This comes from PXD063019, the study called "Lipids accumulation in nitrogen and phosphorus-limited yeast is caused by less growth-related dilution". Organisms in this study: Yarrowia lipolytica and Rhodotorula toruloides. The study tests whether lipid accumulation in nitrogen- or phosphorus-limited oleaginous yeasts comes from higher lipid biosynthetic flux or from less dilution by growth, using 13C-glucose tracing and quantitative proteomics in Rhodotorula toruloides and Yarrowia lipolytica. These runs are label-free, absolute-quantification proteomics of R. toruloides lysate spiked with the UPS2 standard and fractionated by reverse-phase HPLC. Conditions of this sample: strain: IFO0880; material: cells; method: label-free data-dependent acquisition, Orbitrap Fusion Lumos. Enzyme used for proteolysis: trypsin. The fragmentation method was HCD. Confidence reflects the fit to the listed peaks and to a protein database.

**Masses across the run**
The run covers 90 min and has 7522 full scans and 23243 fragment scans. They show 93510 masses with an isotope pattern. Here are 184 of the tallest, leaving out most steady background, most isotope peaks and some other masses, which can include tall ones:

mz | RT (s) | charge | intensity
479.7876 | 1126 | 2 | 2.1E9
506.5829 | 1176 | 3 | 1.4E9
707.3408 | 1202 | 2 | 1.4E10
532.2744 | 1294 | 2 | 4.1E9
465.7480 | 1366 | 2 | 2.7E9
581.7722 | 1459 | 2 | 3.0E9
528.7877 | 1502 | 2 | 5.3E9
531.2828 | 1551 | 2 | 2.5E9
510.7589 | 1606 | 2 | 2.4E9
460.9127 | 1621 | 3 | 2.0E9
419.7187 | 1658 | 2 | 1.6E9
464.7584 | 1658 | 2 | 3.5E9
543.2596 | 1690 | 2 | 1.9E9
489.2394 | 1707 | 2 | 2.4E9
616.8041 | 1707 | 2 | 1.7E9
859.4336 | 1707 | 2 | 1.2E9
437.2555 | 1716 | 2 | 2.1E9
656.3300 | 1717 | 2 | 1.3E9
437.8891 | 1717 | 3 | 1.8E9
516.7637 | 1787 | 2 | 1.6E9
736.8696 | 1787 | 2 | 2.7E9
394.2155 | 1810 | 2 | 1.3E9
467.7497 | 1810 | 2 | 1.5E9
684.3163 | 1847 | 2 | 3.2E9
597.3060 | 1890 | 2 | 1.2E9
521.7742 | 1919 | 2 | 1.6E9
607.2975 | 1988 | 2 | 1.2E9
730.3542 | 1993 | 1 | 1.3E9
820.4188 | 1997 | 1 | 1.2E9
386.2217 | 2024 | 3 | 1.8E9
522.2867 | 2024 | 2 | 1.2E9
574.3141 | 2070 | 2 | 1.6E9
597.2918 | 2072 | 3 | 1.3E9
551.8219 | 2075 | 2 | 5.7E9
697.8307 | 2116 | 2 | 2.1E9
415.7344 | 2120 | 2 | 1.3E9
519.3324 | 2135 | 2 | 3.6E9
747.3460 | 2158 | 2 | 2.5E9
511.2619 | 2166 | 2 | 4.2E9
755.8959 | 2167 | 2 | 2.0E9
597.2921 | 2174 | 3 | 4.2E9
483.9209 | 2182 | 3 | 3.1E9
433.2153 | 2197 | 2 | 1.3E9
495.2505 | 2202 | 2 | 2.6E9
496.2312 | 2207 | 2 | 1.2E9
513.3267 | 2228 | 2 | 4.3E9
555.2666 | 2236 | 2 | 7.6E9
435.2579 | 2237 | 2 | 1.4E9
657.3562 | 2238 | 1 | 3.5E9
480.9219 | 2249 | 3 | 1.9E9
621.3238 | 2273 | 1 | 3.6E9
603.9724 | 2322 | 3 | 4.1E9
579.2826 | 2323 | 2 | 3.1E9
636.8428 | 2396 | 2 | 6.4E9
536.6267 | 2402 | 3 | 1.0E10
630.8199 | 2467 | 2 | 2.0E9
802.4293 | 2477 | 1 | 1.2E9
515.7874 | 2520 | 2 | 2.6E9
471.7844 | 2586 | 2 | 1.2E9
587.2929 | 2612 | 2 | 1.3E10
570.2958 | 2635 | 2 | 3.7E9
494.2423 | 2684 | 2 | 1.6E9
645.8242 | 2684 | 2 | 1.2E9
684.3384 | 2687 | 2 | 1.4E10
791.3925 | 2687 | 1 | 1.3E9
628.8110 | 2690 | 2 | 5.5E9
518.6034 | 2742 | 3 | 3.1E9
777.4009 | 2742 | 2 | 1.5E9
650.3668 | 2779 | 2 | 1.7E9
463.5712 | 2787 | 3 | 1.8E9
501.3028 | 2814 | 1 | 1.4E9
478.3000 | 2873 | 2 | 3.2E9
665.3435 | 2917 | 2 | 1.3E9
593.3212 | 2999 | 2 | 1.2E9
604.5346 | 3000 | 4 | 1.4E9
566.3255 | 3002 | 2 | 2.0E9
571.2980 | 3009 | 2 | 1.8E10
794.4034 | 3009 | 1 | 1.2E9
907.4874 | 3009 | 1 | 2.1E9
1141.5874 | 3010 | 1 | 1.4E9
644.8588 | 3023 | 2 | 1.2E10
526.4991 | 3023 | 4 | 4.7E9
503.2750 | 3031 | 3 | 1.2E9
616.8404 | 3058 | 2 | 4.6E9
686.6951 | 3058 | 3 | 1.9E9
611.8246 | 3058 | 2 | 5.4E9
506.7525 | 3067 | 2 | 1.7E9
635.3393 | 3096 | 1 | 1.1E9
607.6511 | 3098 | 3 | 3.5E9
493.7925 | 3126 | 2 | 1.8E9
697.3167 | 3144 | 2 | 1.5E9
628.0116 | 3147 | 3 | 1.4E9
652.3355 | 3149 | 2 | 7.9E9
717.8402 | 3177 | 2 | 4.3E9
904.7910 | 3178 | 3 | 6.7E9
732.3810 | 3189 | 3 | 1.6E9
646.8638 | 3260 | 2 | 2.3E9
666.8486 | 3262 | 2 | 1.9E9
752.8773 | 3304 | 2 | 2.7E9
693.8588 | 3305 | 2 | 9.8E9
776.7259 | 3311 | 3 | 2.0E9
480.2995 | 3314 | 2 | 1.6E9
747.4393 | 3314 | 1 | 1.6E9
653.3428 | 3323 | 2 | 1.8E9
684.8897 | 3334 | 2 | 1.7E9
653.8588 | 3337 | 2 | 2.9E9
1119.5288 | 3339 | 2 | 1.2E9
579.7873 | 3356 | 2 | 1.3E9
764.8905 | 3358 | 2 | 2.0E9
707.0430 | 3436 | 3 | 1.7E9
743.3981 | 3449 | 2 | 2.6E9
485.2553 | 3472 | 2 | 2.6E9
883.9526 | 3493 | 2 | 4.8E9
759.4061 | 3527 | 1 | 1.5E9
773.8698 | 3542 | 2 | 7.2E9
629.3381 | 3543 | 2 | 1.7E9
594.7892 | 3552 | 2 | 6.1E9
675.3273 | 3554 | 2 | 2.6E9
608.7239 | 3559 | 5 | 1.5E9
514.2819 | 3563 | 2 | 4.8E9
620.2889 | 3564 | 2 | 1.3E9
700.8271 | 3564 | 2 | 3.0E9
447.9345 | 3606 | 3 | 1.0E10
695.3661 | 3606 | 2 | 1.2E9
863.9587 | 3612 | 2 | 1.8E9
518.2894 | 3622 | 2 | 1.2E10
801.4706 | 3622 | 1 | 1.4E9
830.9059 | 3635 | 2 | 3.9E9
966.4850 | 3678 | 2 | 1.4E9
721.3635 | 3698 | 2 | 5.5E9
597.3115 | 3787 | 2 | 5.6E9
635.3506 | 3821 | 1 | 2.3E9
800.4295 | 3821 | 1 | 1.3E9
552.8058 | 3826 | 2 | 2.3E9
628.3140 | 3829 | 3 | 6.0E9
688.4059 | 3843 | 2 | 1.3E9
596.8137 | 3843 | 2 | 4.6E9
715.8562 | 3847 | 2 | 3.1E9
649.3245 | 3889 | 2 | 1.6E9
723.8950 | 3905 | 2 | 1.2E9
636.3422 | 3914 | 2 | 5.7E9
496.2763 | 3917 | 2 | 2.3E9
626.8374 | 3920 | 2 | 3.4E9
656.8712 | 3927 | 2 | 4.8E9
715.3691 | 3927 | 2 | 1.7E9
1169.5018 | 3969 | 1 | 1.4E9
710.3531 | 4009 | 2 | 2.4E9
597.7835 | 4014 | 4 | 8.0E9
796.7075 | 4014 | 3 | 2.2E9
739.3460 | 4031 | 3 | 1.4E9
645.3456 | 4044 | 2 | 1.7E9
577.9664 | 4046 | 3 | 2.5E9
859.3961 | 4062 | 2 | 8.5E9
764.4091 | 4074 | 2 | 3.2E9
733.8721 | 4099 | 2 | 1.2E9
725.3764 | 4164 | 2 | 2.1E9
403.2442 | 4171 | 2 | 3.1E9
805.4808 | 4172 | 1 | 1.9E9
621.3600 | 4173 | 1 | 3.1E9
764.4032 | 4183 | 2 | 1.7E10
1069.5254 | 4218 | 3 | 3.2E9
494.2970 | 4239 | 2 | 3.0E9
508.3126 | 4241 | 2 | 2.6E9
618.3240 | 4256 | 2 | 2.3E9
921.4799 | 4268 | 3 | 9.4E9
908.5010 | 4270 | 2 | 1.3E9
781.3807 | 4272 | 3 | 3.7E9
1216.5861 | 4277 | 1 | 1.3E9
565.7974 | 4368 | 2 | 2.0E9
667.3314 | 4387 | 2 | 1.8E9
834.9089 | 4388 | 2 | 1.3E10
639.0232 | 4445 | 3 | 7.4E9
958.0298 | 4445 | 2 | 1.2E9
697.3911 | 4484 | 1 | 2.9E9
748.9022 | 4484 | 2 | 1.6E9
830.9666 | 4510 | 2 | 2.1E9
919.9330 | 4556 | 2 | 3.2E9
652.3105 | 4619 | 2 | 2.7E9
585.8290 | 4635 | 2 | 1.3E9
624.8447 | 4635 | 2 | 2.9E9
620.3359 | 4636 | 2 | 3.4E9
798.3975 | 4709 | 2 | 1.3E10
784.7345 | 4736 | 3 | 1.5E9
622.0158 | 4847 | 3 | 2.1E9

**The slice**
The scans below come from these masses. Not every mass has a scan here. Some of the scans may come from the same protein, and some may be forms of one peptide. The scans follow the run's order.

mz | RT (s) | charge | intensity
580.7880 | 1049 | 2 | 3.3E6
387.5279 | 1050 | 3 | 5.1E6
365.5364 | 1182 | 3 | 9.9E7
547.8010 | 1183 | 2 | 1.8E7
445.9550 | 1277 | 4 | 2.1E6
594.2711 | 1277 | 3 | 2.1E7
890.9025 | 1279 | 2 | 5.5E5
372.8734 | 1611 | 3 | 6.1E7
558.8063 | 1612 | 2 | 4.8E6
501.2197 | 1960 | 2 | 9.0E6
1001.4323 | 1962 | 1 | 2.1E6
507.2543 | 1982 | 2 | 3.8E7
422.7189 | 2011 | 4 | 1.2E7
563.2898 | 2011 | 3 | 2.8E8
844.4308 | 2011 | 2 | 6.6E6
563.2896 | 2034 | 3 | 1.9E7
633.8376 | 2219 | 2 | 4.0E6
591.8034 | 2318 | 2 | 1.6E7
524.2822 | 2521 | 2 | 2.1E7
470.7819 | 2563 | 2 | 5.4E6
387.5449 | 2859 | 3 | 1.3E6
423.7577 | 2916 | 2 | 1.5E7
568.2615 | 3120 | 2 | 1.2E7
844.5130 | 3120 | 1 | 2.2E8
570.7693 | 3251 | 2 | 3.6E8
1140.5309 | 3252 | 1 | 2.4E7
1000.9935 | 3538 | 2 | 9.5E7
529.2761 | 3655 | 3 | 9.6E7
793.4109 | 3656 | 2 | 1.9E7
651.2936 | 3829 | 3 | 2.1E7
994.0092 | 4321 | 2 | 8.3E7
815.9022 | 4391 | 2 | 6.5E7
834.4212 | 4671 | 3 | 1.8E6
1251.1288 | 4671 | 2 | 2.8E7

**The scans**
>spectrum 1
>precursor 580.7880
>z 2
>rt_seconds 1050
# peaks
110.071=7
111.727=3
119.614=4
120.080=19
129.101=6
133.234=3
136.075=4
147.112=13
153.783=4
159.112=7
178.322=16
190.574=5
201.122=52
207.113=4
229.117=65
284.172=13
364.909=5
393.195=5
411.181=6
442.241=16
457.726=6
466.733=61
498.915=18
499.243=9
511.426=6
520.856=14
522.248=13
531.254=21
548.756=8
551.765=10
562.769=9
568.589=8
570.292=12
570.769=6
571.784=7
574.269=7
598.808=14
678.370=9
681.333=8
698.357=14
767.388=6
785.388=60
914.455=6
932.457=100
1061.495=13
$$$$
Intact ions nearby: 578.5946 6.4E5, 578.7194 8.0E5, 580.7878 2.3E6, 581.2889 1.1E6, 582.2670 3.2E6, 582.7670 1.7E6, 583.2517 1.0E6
Peptide: VEFSQQSAHK
Probability: 99%
Marked peaks:
110.071 → H immonium
120.080 → F immonium
129.101 → y1-H2O
147.112 → y1
201.122 → a2
229.117 → b2
284.172 → y2
393.195 → y7^2
442.241 → y4
457.726 → y8-H2O^2
466.733 → y8^2
522.248 → y9-H2O^2
531.254 → y9^2
570.292 → y5
571.784 → p-H2O^2
681.333 → y6-NH3
698.357 → y6
767.388 → y7-H2O
785.388 → y7
914.455 → y8-H2O
932.457 → y8
1061.495 → y9

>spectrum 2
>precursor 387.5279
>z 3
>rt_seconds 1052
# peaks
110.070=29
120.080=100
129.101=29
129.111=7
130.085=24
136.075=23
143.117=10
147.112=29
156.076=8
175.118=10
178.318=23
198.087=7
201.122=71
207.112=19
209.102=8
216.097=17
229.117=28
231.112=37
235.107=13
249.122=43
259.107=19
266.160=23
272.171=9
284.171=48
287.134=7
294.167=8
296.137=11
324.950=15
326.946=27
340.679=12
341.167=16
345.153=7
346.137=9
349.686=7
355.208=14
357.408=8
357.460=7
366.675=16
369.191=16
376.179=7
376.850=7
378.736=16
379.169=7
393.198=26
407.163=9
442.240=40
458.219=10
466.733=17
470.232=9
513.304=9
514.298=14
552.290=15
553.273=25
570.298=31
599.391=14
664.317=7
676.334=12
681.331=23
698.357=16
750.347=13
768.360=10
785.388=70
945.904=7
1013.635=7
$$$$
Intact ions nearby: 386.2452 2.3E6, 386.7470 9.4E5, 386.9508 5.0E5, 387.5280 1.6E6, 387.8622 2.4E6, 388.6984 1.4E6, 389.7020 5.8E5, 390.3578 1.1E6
Same neutral mass as scan 1, at another charge and at about the same time. Shared peaks include scan 1's y1, y2, y4, y5, y6, y7, y7^2 and y8^2.
Peptide: VEFSQQSAHK
Probability: 99%
Marked peaks:
110.070 → H immonium
120.080 → F immonium
129.101 → y1-H2O
130.085 → y1-NH3
147.112 → y1
198.087 → int(SQ-H2O)
201.122 → a2
207.112 → int(FS-CO)
209.102 → int(AH)
216.097 → int(SQ)
229.117 → b2
235.107 → int(FS)
266.160 → y2-H2O
284.171 → y2
287.134 → int(QSA)
296.137 → int(SAH)
340.679 → y6-H2O^2
341.167 → y6-NH3^2
355.208 → y3
393.198 → y7^2
442.240 → y4
458.219 → y8-NH3^2
466.733 → y8^2
552.290 → y5-H2O
553.273 → y5-NH3
570.298 → y5
681.331 → y6-NH3
698.357 → y6
768.360 → y7-NH3
785.388 → y7

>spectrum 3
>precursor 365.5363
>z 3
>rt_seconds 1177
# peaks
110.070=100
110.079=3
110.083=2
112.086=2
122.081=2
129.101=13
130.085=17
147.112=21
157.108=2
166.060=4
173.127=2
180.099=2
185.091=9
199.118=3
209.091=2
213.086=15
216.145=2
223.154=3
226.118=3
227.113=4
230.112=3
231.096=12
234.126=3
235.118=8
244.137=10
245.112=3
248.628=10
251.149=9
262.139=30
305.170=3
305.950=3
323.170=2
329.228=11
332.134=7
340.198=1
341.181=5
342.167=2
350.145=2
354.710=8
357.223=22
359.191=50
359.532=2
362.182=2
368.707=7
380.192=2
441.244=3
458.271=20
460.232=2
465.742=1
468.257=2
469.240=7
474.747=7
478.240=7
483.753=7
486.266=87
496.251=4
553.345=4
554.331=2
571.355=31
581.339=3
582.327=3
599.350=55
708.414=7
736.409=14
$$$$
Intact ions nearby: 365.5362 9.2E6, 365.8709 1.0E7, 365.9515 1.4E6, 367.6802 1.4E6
Peptide: RSLELHPDK
Probability: 99%
Marked peaks:
110.070 → H immonium
112.086 → R-NH3 immonium
129.101 → y1-H2O
130.085 → y1-NH3
147.112 → y1
180.099 → y3^2
185.091 → int(PD-CO)
213.086 → int(PD)
216.145 → a2
223.154 → int(LH-CO)
227.113 → b2-NH3
235.118 → int(HP)
244.137 → b2
245.112 → y2-NH3
248.628 → y4^2
251.149 → int(LH)
262.139 → y2
305.170 → y5^2
329.228 → a3
340.198 → b3-NH3
341.181 → y3-H2O
342.167 → y3-NH3
350.145 → int(HPD)
357.223 → b3
359.191 → y3
359.532 → p-H2O^3
362.182 → int(ELH-H2O)
368.707 → b6^2
380.192 → int(ELH)
458.271 → a4
465.742 → b8-H2O^2
468.257 → b4-H2O
469.240 → b4-NH3
474.747 → b8^2
478.240 → y4-H2O
486.266 → b4
496.251 → y4
571.355 → a5
581.339 → b5-H2O
582.327 → b5-NH3
599.350 → b5
708.414 → a6
736.409 → b6

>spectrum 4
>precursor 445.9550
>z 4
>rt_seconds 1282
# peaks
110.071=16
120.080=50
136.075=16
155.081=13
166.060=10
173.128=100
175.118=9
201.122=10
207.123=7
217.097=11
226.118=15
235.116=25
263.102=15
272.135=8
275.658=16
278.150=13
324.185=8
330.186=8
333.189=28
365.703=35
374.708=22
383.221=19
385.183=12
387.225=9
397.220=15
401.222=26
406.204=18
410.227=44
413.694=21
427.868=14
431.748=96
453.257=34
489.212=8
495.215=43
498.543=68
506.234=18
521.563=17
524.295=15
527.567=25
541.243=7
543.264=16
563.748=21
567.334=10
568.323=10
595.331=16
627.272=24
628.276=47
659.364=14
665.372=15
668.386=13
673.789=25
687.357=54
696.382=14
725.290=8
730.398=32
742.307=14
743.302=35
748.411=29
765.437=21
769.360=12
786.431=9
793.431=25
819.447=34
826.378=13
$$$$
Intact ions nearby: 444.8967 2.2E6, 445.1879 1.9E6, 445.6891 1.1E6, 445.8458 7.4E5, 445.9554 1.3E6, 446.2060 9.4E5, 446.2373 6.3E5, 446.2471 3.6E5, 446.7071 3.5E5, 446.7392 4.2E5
Peptide: SLPHGYDGQGPEHSSGR
Probability: 99%
Marked peaks:
110.071 → H immonium
136.075 → Y immonium
173.128 → a2
175.118 → y1
201.122 → b2
272.135 → y5^2
385.183 → y7^2
406.204 → y4
413.694 → y8^2
495.215 → y14^3
506.234 → y10^2
527.567 → y15^3
543.264 → y5
563.748 → y11^2
673.789 → y13^2
769.360 → y7
826.378 → y8

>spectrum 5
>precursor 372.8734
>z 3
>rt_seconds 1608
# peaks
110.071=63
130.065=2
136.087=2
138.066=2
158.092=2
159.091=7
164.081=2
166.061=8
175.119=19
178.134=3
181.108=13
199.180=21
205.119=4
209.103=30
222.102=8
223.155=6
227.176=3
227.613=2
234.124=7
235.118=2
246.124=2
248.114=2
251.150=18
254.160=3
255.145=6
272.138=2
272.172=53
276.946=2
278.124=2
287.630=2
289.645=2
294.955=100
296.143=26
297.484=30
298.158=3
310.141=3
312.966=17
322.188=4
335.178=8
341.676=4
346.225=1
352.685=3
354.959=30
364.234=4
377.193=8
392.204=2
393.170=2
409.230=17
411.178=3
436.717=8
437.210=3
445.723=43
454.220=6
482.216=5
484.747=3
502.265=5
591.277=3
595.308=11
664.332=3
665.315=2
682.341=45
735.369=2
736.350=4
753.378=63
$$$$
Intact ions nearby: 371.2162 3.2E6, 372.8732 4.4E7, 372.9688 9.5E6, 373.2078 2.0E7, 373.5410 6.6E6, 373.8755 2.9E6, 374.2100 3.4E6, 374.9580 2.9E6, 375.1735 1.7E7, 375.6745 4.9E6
Peptide: ILHASWHPR
Probability: 99%
Marked peaks:
110.071 → H immonium
158.092 → y1-NH3
159.091 → W immonium
175.119 → y1
181.108 → int(HA-CO)
199.180 → a2
205.119 → y3^2
209.103 → int(HA)
223.155 → int(LH-CO)
227.176 → b2
235.118 → int(HP)
251.150 → int(LH)
254.160 → y2-H2O
255.145 → y2-NH3
272.172 → y2
289.645 → y4-NH3^2
297.484 → y7^3
298.158 → y4^2
322.188 → int(LHA)
335.178 → y8^3
341.676 → y5^2
346.225 → b3-H2O
364.234 → b3
377.193 → y6^2
392.204 → y3-NH3
409.230 → y3
411.178 → int(SWH)
436.717 → y7-H2O^2
437.210 → y7-NH3^2
445.723 → y7^2
482.216 → int(HASW)
502.265 → y8^2
595.308 → y4
664.332 → y5-H2O
665.315 → y5-NH3
682.341 → y5
735.369 → y6-H2O
736.350 → y6-NH3
753.378 → y6

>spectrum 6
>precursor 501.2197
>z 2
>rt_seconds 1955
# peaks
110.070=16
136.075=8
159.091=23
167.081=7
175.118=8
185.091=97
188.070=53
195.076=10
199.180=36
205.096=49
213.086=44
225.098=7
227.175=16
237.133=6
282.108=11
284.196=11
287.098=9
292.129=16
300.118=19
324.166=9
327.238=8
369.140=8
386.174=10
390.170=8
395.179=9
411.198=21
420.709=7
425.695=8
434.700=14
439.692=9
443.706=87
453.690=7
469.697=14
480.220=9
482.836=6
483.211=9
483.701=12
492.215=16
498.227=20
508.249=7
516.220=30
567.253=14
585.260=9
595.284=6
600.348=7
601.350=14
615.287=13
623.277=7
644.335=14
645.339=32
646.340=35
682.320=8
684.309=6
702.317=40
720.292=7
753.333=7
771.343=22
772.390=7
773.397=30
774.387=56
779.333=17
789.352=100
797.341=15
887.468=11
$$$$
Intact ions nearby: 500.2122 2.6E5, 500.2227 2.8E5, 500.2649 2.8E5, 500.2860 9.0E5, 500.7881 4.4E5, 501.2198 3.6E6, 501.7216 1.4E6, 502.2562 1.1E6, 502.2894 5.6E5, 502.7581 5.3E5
Peptide: DPSSVHSSW
Probability: 99%
Marked peaks:
110.070 → H immonium
159.091 → W immonium
185.091 → a2
195.076 → b2-H2O
205.096 → y1
213.086 → b2
225.098 → int(HS)
237.133 → int(VH)
282.108 → b3-H2O
292.129 → y2
300.118 → b3
324.166 → int(SVH)
369.140 → b4-H2O
386.174 → y7-H2O^2
390.170 → b8-H2O^2
395.179 → y7^2
411.198 → int(SSVH)
434.700 → y8-H2O^2
443.706 → y8^2
492.215 → p-H2O^2
508.249 → int(PSSVH)
516.220 → y4
595.284 → a6
615.287 → y5
623.277 → b6
684.309 → y6-H2O
702.317 → y6
771.343 → y7-H2O
779.333 → b8-H2O
789.352 → y7
797.341 → b8

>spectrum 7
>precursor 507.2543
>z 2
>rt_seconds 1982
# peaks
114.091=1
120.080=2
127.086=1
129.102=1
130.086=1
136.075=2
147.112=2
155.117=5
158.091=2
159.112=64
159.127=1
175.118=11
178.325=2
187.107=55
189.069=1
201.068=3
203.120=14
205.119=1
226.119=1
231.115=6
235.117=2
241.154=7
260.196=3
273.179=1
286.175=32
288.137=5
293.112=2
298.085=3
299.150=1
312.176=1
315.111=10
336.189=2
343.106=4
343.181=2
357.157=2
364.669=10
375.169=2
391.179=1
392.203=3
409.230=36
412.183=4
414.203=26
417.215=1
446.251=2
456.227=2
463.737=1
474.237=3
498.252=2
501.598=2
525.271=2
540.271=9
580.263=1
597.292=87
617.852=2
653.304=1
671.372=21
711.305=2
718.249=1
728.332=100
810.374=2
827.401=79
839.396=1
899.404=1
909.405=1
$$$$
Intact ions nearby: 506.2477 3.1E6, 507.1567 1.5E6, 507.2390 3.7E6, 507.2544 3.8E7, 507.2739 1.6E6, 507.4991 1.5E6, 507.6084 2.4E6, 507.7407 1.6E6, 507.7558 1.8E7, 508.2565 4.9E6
Peptide: SVVMGMPHR
Probability: 99%
Marked peaks:
158.091 → y1-NH3
159.112 → a2
175.118 → y1
187.107 → b2
189.069 → int(MG)
203.120 → int(VM-CO)
231.115 → int(VM)
235.117 → int(PH)
286.175 → b3
288.137 → int(VMG)
299.150 → y5^2
312.176 → y2
364.669 → y6^2
392.203 → y3-NH3
409.230 → y3
414.203 → y7^2
417.215 → b4
456.227 → b5-H2O
463.737 → y8^2
474.237 → b5
498.252 → p-H2O^2
540.271 → y4
580.263 → y5-NH3
597.292 → y5
711.305 → y6-NH3
728.332 → y6
810.374 → y7-NH3
827.401 → y7
839.396 → b8

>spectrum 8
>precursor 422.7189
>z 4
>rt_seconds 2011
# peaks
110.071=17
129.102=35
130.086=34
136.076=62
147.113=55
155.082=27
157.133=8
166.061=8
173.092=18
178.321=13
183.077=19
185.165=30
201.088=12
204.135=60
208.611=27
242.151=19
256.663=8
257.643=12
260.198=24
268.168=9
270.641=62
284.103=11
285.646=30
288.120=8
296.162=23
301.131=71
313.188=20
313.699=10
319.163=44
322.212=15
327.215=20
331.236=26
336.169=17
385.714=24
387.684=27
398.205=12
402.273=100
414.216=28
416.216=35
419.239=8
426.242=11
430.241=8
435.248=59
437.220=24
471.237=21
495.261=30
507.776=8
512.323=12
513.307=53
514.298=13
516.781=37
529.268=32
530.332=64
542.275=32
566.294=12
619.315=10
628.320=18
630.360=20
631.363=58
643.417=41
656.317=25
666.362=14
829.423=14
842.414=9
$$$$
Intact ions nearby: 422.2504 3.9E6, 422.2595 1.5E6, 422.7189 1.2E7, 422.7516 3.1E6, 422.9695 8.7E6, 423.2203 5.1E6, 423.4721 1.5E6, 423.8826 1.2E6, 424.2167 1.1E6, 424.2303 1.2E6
Peptide: YHLGANYVRPTPN(+0.98)GK
Probability: 99%
Marked peaks:
110.071 → H immonium
129.102 → y1-H2O
130.086 → y1-NH3
136.076 → Y immonium
147.113 → y1
204.135 → y2
208.611 → y4^2
242.151 → int(LGA)
296.162 → int(PTP)
301.131 → b2
319.163 → y3
385.714 → y7^2
398.205 → y4-H2O
414.216 → b3
416.216 → y4
419.239 → int(YVR)
426.242 → y8-H2O^2
435.248 → y8^2
471.237 → b4
507.776 → y9-H2O^2
516.781 → y9^2
529.268 → b9-NH3^2
542.275 → b5
628.320 → b11-NH3^2
656.317 → b6

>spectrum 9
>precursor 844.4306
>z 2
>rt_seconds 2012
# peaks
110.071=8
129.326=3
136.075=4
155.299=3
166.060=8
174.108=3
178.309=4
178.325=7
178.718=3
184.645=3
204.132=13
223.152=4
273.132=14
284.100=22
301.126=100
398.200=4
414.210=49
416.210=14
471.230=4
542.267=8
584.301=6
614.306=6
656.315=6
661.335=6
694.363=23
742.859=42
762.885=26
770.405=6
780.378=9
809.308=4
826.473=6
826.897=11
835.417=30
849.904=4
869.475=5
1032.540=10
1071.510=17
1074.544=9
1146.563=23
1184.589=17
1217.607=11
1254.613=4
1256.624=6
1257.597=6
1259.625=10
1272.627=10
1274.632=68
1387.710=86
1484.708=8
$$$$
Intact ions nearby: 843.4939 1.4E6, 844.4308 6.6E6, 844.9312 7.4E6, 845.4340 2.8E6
The same neutral mass as scan 8, at another charge and at about the same time. The peaks in common include that scan's b2, b3, b4, b5, b6, y2 and y4.
Peptide: YHLGANYVRPTPN(+0.98)GK
Probability: 99%
Marked peaks:
110.071 → H immonium
136.075 → Y immonium
204.132 → y2
273.132 → a2
301.126 → b2
398.200 → y4-H2O
414.210 → b3
416.210 → y4
471.230 → b4
542.267 → b5
614.306 → y6
656.315 → b6
694.363 → y13^2
742.859 → b13^2
762.885 → y14^2
770.405 → y7
835.417 → p-H2O^2
869.475 → y8
1032.540 → y9
1074.544 → b9
1146.563 → y10
1217.607 → y11
1254.613 → b11-H2O
1256.624 → y12-H2O
1257.597 → y12-NH3
1272.627 → b11
1274.632 → y12
1387.710 → y13
1484.708 → b13

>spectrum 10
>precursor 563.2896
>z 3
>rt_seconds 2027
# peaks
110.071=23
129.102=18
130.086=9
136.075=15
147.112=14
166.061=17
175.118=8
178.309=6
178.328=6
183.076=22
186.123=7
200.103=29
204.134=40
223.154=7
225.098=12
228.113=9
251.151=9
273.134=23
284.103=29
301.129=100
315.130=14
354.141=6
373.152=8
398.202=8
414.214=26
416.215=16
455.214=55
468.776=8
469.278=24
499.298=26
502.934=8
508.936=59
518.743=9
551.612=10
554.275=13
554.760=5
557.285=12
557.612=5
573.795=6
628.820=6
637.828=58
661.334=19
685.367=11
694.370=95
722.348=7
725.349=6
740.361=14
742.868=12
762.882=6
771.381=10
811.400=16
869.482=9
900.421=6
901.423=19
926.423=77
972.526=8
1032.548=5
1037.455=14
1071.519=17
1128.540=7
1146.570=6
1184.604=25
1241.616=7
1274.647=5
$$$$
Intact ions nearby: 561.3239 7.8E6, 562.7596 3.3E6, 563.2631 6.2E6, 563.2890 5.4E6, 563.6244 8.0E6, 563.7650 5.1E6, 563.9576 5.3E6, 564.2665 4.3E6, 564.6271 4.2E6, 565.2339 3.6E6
Same neutral mass as scan 9, in a different charge state and at about the same time. Recurring here: that scan's b3, b13^2, y2, y4, y8, y9, y12 and y13^2.
Peptide: YHLGANYVRPTPN(+0.98)GK
Probability: 99%
Marked peaks:
110.071 → H immonium
129.102 → y1-H2O
130.086 → y1-NH3
136.075 → Y immonium
147.112 → y1
186.123 → y2-H2O
204.134 → y2
223.154 → int(HL-CO)
251.151 → int(HL)
273.134 → a2
301.129 → b2
398.202 → y4-H2O
414.214 → b3
416.215 → y4
508.936 → y14^3
557.285 → p-H2O^3
557.612 → p-NH3^3
573.795 → y10^2
628.820 → y12-H2O^2
637.828 → y12^2
694.370 → y13^2
742.868 → b13^2
771.381 → b14^2
869.482 → y8
901.423 → b8-NH3
1032.548 → y9
1274.647 → y12

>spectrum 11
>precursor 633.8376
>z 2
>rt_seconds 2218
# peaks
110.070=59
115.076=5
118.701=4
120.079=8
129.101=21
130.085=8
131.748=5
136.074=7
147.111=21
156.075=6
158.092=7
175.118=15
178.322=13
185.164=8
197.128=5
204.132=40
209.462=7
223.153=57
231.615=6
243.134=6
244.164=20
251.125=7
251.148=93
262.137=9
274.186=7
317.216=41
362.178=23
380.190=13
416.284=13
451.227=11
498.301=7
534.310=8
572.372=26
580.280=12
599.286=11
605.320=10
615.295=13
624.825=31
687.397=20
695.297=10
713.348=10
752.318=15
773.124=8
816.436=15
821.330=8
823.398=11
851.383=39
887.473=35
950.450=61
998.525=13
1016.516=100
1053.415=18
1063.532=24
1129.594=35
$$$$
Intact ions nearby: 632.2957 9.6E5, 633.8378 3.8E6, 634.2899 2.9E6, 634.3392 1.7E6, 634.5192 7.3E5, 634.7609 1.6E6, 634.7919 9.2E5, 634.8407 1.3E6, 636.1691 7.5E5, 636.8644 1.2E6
Peptide: HLEAEDGVVLGK
Probability: 99%
Marked peaks:
110.070 → H immonium
129.101 → y1-H2O
130.085 → y1-NH3
147.111 → y1
204.132 → y2
223.153 → a2
243.134 → int(LE)
251.148 → b2
317.216 → y3
362.178 → b3-H2O
380.190 → b3
416.284 → y4
451.227 → b4
572.372 → y6
624.825 → p-H2O^2
687.397 → y7
695.297 → b6
752.318 → b7
816.436 → y8
851.383 → b8
887.473 → y9
950.450 → b9
1016.516 → y10
1063.532 → b10
1129.594 → y11

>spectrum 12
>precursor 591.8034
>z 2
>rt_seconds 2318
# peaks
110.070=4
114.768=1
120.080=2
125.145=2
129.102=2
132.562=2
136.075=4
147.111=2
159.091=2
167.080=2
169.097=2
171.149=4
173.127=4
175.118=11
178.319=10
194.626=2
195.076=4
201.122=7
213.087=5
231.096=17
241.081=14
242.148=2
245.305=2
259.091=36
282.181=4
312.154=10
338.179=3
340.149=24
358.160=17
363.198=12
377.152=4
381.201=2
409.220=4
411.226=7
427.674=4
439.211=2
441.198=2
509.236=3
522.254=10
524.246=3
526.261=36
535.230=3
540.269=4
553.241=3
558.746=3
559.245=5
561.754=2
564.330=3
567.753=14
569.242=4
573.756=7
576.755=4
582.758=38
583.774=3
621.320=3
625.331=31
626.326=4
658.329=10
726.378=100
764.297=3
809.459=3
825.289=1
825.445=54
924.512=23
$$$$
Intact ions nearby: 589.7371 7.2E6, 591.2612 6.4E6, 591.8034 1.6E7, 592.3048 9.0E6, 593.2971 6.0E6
Peptide: EEVVTVYSTR
Probability: 99%
Marked peaks:
136.075 → Y immonium
173.127 → int(VT-CO)
175.118 → y1
201.122 → int(VT)
231.096 → a2
241.081 → b2-H2O
259.091 → b2
340.149 → b3-H2O
358.160 → b3
363.198 → y3
509.236 → y4-NH3
526.261 → y4
540.269 → b5-H2O
625.331 → y5
726.378 → y6
825.445 → y7
924.512 → y8

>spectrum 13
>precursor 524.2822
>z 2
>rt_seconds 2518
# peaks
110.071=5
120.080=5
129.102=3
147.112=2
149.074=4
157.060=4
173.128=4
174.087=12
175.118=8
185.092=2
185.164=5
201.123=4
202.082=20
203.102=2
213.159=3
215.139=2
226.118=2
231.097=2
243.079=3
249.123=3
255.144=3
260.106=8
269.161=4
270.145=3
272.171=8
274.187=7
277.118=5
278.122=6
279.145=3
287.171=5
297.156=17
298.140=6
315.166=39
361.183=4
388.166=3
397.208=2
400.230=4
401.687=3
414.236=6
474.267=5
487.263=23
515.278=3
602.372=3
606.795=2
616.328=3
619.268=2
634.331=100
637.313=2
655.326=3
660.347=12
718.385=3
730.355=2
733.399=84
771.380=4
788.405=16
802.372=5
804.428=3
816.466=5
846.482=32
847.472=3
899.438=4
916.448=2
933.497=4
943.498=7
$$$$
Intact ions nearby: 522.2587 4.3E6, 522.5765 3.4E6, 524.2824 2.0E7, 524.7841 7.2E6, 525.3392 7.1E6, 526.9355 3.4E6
Peptide: NSLVFSQPR
Probability: 99%
Marked peaks:
120.080 → F immonium
173.128 → int(SL-CO)
174.087 → a2
175.118 → y1
185.164 → int(LV-CO)
201.123 → int(SL)
202.082 → b2
213.159 → int(LV)
226.118 → int(QP)
255.144 → y2-NH3
272.171 → y2
287.171 → a3
297.156 → b3-H2O
298.140 → b3-NH3
315.166 → b3
397.208 → b4-NH3
400.230 → y3
414.236 → b4
487.263 → y4
515.278 → p-H2O^2
634.331 → y5
733.399 → y6
846.482 → y7

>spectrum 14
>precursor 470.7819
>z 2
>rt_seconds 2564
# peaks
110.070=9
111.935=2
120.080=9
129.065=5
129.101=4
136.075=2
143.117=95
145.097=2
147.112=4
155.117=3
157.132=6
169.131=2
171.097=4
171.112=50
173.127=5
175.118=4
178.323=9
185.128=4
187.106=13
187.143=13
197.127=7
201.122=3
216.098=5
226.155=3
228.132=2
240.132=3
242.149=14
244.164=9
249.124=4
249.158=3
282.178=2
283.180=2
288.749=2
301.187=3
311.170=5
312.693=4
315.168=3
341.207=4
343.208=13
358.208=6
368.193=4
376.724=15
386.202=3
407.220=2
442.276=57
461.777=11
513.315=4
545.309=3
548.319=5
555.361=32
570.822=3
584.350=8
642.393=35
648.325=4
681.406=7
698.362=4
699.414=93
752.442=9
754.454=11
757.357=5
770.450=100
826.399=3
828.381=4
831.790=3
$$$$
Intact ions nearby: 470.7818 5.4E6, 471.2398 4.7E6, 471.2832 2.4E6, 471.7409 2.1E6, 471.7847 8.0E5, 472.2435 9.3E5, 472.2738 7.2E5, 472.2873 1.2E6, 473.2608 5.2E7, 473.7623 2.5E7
Peptide: GLAGSIVRPA
Probability: 99%
Marked peaks:
129.065 → int(AG)
143.117 → a2
157.132 → int(LA-CO)
171.112 → b2
173.127 → int(SI-CO)
185.128 → int(LA)
187.106 → y2
201.122 → int(SI)
216.098 → int(AGS)
242.149 → b3
312.693 → y6-H2O^2
341.207 → y7-H2O^2
343.208 → y3
358.208 → a5
368.193 → b5-H2O
376.724 → y8-H2O^2
386.202 → b5
442.276 → y4
461.777 → p-H2O^2
555.361 → y5
642.393 → y6
681.406 → y7-H2O
699.414 → y7
752.442 → y8-H2O
754.454 → b8
770.450 → y8

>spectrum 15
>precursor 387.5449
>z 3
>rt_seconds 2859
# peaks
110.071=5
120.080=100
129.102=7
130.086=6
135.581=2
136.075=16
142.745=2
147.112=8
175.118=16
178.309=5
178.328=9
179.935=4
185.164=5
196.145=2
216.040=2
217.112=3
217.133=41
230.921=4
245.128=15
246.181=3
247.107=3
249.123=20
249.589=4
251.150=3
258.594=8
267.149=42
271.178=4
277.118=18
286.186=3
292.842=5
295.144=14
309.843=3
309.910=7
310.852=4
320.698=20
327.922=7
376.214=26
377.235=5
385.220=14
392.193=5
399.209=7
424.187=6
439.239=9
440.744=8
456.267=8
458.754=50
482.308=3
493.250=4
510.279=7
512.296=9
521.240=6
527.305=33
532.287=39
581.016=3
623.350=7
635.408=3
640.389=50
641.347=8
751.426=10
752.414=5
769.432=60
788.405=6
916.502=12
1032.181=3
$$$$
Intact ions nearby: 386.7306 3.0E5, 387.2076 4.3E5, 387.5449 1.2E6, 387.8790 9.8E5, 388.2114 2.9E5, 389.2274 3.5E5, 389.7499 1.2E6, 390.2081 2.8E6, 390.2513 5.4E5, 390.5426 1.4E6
Peptide: KQGRGIEGMGK
Probability: 55%
Marked peaks:
120.080 → b2-H2O^2
129.102 → y1-H2O
130.086 → y1-NH3
147.112 → y1
286.186 → a3
320.698 → b6^2
376.214 → b7-H2O^2
385.220 → b7^2
392.193 → y4
399.209 → int(QGRG)
510.279 → b5-NH3
521.240 → y5
527.305 → b5
640.389 → b6
751.426 → b7-H2O
769.432 → b7

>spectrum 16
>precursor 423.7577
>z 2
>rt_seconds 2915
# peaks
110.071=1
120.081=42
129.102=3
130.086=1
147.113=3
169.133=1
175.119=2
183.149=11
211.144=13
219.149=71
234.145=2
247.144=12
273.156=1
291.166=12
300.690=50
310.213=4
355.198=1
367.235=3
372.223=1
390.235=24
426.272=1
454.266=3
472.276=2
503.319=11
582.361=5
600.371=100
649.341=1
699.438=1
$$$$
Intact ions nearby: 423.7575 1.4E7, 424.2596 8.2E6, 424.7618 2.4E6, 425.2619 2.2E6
Peptide: FVPLVGSK
Probability: 99%
Marked peaks:
120.081 → F immonium
129.102 → y1-H2O
130.086 → y1-NH3
147.113 → y1
183.149 → int(PL-CO)
211.144 → int(PL)
219.149 → a2
234.145 → y2
247.144 → b2
273.156 → y3-H2O
291.166 → y3
300.690 → y6^2
310.213 → int(VPL)
367.235 → int(PLVG)
372.223 → y4-H2O
390.235 → y4
454.266 → int(PLVGS)
503.319 → y5
582.361 → y6-H2O
600.371 → y6
699.438 → y7

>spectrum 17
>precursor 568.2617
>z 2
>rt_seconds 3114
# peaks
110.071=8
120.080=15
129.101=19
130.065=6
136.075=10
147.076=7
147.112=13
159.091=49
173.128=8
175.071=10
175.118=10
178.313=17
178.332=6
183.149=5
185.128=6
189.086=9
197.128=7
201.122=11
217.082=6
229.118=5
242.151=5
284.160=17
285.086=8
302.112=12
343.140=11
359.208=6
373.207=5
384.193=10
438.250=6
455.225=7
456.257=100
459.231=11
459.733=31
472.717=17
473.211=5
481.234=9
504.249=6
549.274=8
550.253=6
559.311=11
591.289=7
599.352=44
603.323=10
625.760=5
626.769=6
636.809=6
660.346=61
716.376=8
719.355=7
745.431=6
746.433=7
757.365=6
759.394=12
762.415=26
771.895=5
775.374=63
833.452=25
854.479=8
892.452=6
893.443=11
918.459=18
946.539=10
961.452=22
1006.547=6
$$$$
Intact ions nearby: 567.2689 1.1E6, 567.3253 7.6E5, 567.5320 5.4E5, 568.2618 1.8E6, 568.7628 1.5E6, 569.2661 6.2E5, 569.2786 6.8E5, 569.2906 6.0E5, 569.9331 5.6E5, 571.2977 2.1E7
Peptide: SSWDGFPSPR
Probability: 99%
Marked peaks:
120.080 → F immonium
147.076 → a2
159.091 → W immonium
175.071 → b2
175.118 → y1
302.112 → int(WD)
343.140 → b3-H2O
359.208 → y3
438.250 → y4-H2O
456.257 → y4
472.717 → y8-NH3^2
481.234 → y8^2
603.323 → y5
660.346 → y6
757.365 → y7-H2O
775.374 → y7
961.452 → y8

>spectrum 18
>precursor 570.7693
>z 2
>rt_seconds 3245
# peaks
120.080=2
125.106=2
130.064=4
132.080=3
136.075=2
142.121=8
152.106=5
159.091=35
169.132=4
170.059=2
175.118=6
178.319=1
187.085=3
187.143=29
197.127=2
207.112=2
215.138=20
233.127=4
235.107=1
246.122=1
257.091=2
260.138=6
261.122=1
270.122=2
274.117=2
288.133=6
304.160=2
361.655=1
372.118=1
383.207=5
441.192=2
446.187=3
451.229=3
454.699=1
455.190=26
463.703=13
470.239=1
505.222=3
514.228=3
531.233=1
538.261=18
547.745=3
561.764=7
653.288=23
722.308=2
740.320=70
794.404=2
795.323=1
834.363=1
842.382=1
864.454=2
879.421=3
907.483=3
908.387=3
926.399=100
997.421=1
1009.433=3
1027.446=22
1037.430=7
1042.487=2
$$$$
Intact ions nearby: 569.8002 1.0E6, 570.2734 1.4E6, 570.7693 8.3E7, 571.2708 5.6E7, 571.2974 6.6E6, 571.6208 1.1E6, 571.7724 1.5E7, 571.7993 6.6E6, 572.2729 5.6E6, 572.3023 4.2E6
Peptide: LTWSDSFER
Probability: 99%
Marked peaks:
120.080 → F immonium
159.091 → W immonium
175.118 → y1
187.143 → a2
197.127 → b2-H2O
207.112 → int(SF-CO)
215.138 → b2
235.107 → int(SF)
246.122 → int(WS-CO)
260.138 → int(TW-CO)
261.122 → y4-NH3^2
270.122 → int(TW-H2O)
274.117 → int(WS)
288.133 → int(TW)
304.160 → y2
361.655 → y6-H2O^2
383.207 → b3-H2O
451.229 → y3
454.699 → y7-H2O^2
455.190 → y7-NH3^2
463.703 → y7^2
470.239 → b4-H2O
505.222 → y8-H2O^2
514.228 → y8^2
538.261 → y4
561.764 → p-H2O^2
653.288 → y5
722.308 → y6-H2O
740.320 → y6
908.387 → y7-H2O
926.399 → y7
1009.433 → y8-H2O
1027.446 → y8

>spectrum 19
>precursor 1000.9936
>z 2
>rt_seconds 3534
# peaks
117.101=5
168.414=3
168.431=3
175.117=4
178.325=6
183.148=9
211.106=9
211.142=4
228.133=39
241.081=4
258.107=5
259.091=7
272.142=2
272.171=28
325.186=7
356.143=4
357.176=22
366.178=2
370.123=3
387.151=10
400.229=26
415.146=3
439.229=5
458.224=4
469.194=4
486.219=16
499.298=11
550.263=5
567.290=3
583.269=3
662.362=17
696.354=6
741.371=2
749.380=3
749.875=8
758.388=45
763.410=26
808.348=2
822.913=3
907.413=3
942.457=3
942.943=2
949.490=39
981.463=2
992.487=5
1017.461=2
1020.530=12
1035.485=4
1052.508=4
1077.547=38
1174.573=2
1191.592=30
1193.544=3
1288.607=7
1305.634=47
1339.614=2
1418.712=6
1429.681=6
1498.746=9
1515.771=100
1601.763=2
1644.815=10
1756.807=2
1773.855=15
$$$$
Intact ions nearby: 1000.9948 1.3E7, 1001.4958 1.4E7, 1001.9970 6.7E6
Peptide: VQEEPINNGAWTYVQPR
Probability: 99%
Marked peaks:
175.117 → y1
183.148 → int(PI-CO)
211.106 → b2-NH3
211.142 → int(PI)
228.133 → b2
241.081 → int(EE-H2O)
258.107 → int(QE)
259.091 → int(EE)
272.171 → y2
325.186 → int(PIN)
356.143 → int(EEP)
357.176 → b3
387.151 → int(QEE)
400.229 → y3
439.229 → int(PINN)
458.224 → a4
469.194 → b4-NH3
486.219 → b4
499.298 → y4
550.263 → int(WTYV)
567.290 → int(PINNGA)
583.269 → b5
662.362 → y5
696.354 → b6
749.380 → y13-H2O^2
749.875 → y13-NH3^2
758.388 → y13^2
763.410 → y6
822.913 → y14^2
907.413 → b8-NH3
942.457 → y16-H2O^2
942.943 → y16-NH3^2
949.490 → y7
981.463 → b9
992.487 → p-NH3^2
1020.530 → y8
1035.485 → b10-NH3
1052.508 → b10
1077.547 → y9
1174.573 → y10-NH3
1191.592 → y10
1288.607 → y11-NH3
1305.634 → y11
1339.614 → b12
1418.712 → y12
1498.746 → y13-NH3
1515.771 → y13
1601.763 → b14
1644.815 → y14
1756.807 → y15-NH3
1773.855 → y15

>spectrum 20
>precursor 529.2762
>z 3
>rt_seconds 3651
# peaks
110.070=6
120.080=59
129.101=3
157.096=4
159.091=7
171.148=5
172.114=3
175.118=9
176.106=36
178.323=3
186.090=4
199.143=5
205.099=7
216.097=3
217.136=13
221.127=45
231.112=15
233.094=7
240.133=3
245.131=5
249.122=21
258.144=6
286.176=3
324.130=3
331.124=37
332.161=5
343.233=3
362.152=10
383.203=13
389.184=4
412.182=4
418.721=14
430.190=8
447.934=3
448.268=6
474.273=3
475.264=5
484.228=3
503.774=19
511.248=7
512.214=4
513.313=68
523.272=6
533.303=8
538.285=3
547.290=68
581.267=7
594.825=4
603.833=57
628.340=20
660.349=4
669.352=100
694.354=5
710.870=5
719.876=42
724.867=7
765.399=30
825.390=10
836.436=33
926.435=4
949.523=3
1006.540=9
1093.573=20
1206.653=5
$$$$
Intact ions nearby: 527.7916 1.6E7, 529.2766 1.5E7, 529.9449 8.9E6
Peptide: FTMLSGIAHDPIQR
Probability: 99%
Marked peaks:
110.070 → H immonium
120.080 → F immonium
175.118 → y1
205.099 → int(TM-CO)
217.136 → int(ML-CO)
221.127 → a2
231.112 → b2-H2O
233.094 → int(TM)
240.133 → int(LSG-H2O)
245.131 → int(ML)
249.122 → b2
258.144 → int(LSG)
324.130 → int(AHD)
332.161 → int(MLS)
362.152 → b3-H2O
383.203 → y6^2
389.184 → int(MLSG)
418.721 → y7^2
475.264 → y8^2
503.774 → y9^2
513.313 → y4
523.272 → p-H2O^3
538.285 → y10-H2O^2
547.290 → y10^2
594.825 → y11-H2O^2
603.833 → y11^2
628.340 → y5
660.349 → y12-H2O^2
669.352 → y12^2
710.870 → y13-H2O^2
719.876 → y13^2
765.399 → y6
836.436 → y7
949.523 → y8
1006.540 → y9
1093.573 → y10
1206.653 → y11

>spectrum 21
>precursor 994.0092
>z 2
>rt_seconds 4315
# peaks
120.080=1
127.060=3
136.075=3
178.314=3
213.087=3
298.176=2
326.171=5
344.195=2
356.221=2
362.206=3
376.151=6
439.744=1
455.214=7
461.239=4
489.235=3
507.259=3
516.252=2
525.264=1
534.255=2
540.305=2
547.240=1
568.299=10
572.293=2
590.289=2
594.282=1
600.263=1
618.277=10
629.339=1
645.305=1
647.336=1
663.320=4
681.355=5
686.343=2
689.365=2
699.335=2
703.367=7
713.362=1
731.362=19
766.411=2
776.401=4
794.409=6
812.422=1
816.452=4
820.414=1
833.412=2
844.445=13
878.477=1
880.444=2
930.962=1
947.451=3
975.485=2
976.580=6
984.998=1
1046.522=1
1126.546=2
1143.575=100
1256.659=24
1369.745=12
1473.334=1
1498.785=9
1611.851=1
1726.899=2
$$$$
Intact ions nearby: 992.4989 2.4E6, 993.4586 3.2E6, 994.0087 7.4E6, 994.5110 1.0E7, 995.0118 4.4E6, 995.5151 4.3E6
Peptide: YPDIEIIPVNSTAQAAER
Probability: 99%
Marked peaks:
136.075 → Y immonium
213.087 → int(PD)
326.171 → int(PDI)
356.221 → int(IEI)
376.151 → b3
455.214 → int(PDIE)
461.239 → a4
489.235 → b4
568.299 → int(PDIEI)
572.293 → y11^2
600.263 → b5-H2O
618.277 → b5
703.367 → a6
731.362 → b6
816.452 → a7
833.412 → y8
844.445 → b7
947.451 → y9
984.998 → p-H2O^2
1046.522 → y10
1126.546 → y11-NH3
1143.575 → y11
1256.659 → y12
1369.745 → y13
1498.785 → y14
1726.899 → y16

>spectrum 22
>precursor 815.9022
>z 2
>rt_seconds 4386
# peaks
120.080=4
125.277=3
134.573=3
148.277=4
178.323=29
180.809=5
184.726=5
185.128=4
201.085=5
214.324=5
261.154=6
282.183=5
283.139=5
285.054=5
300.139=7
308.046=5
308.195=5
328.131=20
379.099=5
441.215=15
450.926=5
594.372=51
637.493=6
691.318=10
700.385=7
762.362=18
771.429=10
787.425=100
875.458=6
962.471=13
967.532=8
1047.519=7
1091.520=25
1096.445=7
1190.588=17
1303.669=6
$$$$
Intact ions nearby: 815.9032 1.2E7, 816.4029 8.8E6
Peptide: VC(+125.05)IVESIASDEVGGK
Probability: 99%
Marked peaks:
261.154 → y3
300.139 → a2
328.131 → b2
441.215 → b3
691.318 → y7
762.362 → y8
875.458 → y9
962.471 → y10
1091.520 → y11
1190.588 → y12
1303.669 → y13

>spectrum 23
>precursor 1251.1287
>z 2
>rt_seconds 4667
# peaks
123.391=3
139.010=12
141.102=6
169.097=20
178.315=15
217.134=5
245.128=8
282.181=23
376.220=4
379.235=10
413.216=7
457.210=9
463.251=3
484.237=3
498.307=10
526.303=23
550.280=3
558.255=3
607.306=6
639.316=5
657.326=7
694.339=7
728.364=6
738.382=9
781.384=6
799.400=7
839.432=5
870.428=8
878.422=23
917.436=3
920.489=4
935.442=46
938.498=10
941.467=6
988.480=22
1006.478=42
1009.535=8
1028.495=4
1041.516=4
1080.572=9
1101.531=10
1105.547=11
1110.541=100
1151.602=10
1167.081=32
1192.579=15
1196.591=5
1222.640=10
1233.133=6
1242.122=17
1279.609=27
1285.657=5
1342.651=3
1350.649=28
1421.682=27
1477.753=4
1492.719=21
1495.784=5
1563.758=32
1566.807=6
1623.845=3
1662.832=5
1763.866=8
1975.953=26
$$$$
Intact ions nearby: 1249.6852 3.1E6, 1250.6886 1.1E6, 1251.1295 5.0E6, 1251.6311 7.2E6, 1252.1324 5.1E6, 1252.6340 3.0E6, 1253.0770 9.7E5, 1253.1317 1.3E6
Peptide: PALPFPDTVAAAASSVAGPSSGSSTQK
Probability: 99%
Marked peaks:
141.102 → a2
169.097 → b2
217.134 → int(PF-CO)
245.128 → int(PF)
282.181 → b3
376.220 → y3
379.235 → b4
457.210 → int(PFPD)
463.251 → y4
484.237 → int(PDTVA)
498.307 → a5
526.303 → b5
550.280 → y5
558.255 → int(PFPDT)
607.306 → y6
657.326 → int(PFPDTV)
694.339 → y7
738.382 → b7
839.432 → b8
878.422 → y9
917.436 → y10-H2O
920.489 → b9-H2O
935.442 → y10
938.498 → b9
988.480 → y22^2
1006.478 → y11
1009.535 → b10
1080.572 → b11
1101.531 → y24-H2O^2
1105.547 → y12
1110.541 → y24^2
1151.602 → b12
1167.081 → y25^2
1192.579 → y13
1222.640 → b13
1242.122 → p-H2O^2
1279.609 → y14
1350.649 → y15
1421.682 → y16
1477.753 → b16-H2O
1492.719 → y17
1495.784 → b16
1563.758 → y18
1566.807 → b17
1623.845 → b18
1662.832 → y19
1763.866 → y20
1975.953 → y22

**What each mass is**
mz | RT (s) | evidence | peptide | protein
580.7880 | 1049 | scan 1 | VEFSQQSAHK | 2-oxoglutarate dehydrogenase, mitochondrial (A0A0K3CN74)
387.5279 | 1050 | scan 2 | VEFSQQSAHK | 2-oxoglutarate dehydrogenase, mitochondrial (A0A0K3CN74)
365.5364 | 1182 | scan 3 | RSLELHPDK | BY PROTMAP: gi|472581364|gb|EMS19103.1| DnaJ family protein [Rhodosporidium toruloides NP11] gi|647395449|emb|CDR36869.1| RHTO0S02e07910g1_1 [Rhodosporidium toruloides] (A0A0K3CMW5)
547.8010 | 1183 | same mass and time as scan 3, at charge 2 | RSLELHPDK | BY PROTMAP: gi|472581364|gb|EMS19103.1| DnaJ family protein [Rhodosporidium toruloides NP11] gi|647395449|emb|CDR36869.1| RHTO0S02e07910g1_1 [Rhodosporidium toruloides] (A0A0K3CMW5)
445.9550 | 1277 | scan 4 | SLPHGYDGQGPEHSSGR | 2-oxoglutarate dehydrogenase, mitochondrial (A0A0K3CN74)
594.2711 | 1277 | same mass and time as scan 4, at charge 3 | SLPHGYDGQGPEHSSGR | 2-oxoglutarate dehydrogenase, mitochondrial (A0A0K3CN74)
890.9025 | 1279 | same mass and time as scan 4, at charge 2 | SLPHGYDGQGPEHSSGR | 2-oxoglutarate dehydrogenase, mitochondrial (A0A0K3CN74)
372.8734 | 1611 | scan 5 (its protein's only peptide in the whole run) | ILHASWHPR | Protein phosphatase PP2A regulatory subunit B (A0A511KC36) (rests on one peptide)
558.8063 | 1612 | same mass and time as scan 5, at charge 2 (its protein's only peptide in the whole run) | ILHASWHPR | Protein phosphatase PP2A regulatory subunit B (A0A511KC36) (rests on one peptide)
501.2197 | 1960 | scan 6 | DPSSVHSSW | 2-oxoglutarate dehydrogenase, mitochondrial (A0A0K3CN74)
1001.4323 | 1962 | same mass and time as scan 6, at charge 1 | DPSSVHSSW | 2-oxoglutarate dehydrogenase, mitochondrial (A0A0K3CN74)
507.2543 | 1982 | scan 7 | SVVMGMPHR | 2-oxoglutarate dehydrogenase, mitochondrial (A0A0K3CN74)
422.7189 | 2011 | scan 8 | YHLGANYVRPTPN(+0.98)GK | 2-oxoglutarate dehydrogenase, mitochondrial (A0A0K3CN74)
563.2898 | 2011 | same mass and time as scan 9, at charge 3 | YHLGANYVRPTPN(+0.98)GK | 2-oxoglutarate dehydrogenase, mitochondrial (A0A0K3CN74)
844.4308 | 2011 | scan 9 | YHLGANYVRPTPN(+0.98)GK | 2-oxoglutarate dehydrogenase, mitochondrial (A0A0K3CN74)
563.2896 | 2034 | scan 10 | YHLGANYVRPTPN(+0.98)GK | 2-oxoglutarate dehydrogenase, mitochondrial (A0A0K3CN74)
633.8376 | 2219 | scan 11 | HLEAEDGVVLGK | 2-oxoglutarate dehydrogenase, mitochondrial (A0A0K3CN74)
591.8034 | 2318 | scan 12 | EEVVTVYSTR | Alpha-aminoadipate reductase (A0A0K3CL97)
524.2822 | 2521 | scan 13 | NSLVFSQPR | Alpha-aminoadipate reductase (A0A0K3CL97)
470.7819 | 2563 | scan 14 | GLAGSIVRPA | Alpha-aminoadipate reductase (A0A0K3CL97)
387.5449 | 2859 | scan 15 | KQGRGIEGMGK (uncertain) | BY PROTMAP: gi|472581364|gb|EMS19103.1| DnaJ family protein [Rhodosporidium toruloides NP11] gi|647395449|emb|CDR36869.1| RHTO0S02e07910g1_1 [Rhodosporidium toruloides] (A0A0K3CMW5), if the peptide is right
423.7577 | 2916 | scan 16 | FVPLVGSK | Alpha-aminoadipate reductase (A0A0K3CL97)
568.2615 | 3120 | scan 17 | SSWDGFPSPR | 2-oxoglutarate dehydrogenase, mitochondrial (A0A0K3CN74)
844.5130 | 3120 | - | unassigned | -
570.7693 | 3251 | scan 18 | LTWSDSFER | 2-oxoglutarate dehydrogenase, mitochondrial (A0A0K3CN74)
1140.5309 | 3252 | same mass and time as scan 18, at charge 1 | LTWSDSFER | 2-oxoglutarate dehydrogenase, mitochondrial (A0A0K3CN74)
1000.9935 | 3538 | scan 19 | VQEEPINNGAWTYVQPR | 2-oxoglutarate dehydrogenase, mitochondrial (A0A0K3CN74)
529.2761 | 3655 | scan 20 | FTMLSGIAHDPIQR | Alpha-aminoadipate reductase (A0A0K3CL97)
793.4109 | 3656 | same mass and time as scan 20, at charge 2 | FTMLSGIAHDPIQR | Alpha-aminoadipate reductase (A0A0K3CL97)
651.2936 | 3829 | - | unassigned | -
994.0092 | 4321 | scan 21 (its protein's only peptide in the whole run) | YPDIEIIPVNSTAQAAER | Prephenate dehydratase (A0A0K3CDJ8) (rests on one peptide)
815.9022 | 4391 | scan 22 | VC(+125.05)IVESIASDEVGGK | Alpha-aminoadipate reductase (A0A0K3CL97)
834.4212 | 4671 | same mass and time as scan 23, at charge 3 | PALPFPDTVAAAASSVAGPSSGSSTQK | Alpha-aminoadipate reductase (A0A0K3CL97)
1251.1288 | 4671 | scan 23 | PALPFPDTVAAAASSVAGPSSGSSTQK | Alpha-aminoadipate reductase (A0A0K3CL97)

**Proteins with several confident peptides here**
- Scans 1, 2, 4, 6, 7, 8, 9, 10, 11, 17, 18 and 19: 9 peptides of 2-oxoglutarate dehydrogenase, mitochondrial (FGENESH: predicted gene_11.277, A0A0K3CN74). These scans cover residues 182-190, 365-373, 411-419, 456-470, 482-493, 692-701, 883-899, 1058-1074 and 1128-1137 of its 1141 residues.
- Scans 12, 13, 14, 16, 20, 22 and 23: 7 peptides of Alpha-aminoadipate reductase (FGENESH: predicted gene_10.165, A0A0K3CL97). These scans cover residues 279-287, 355-369, 399-408, 565-578, 853-860, 937-963 and 1290-1299 of its 1504 residues.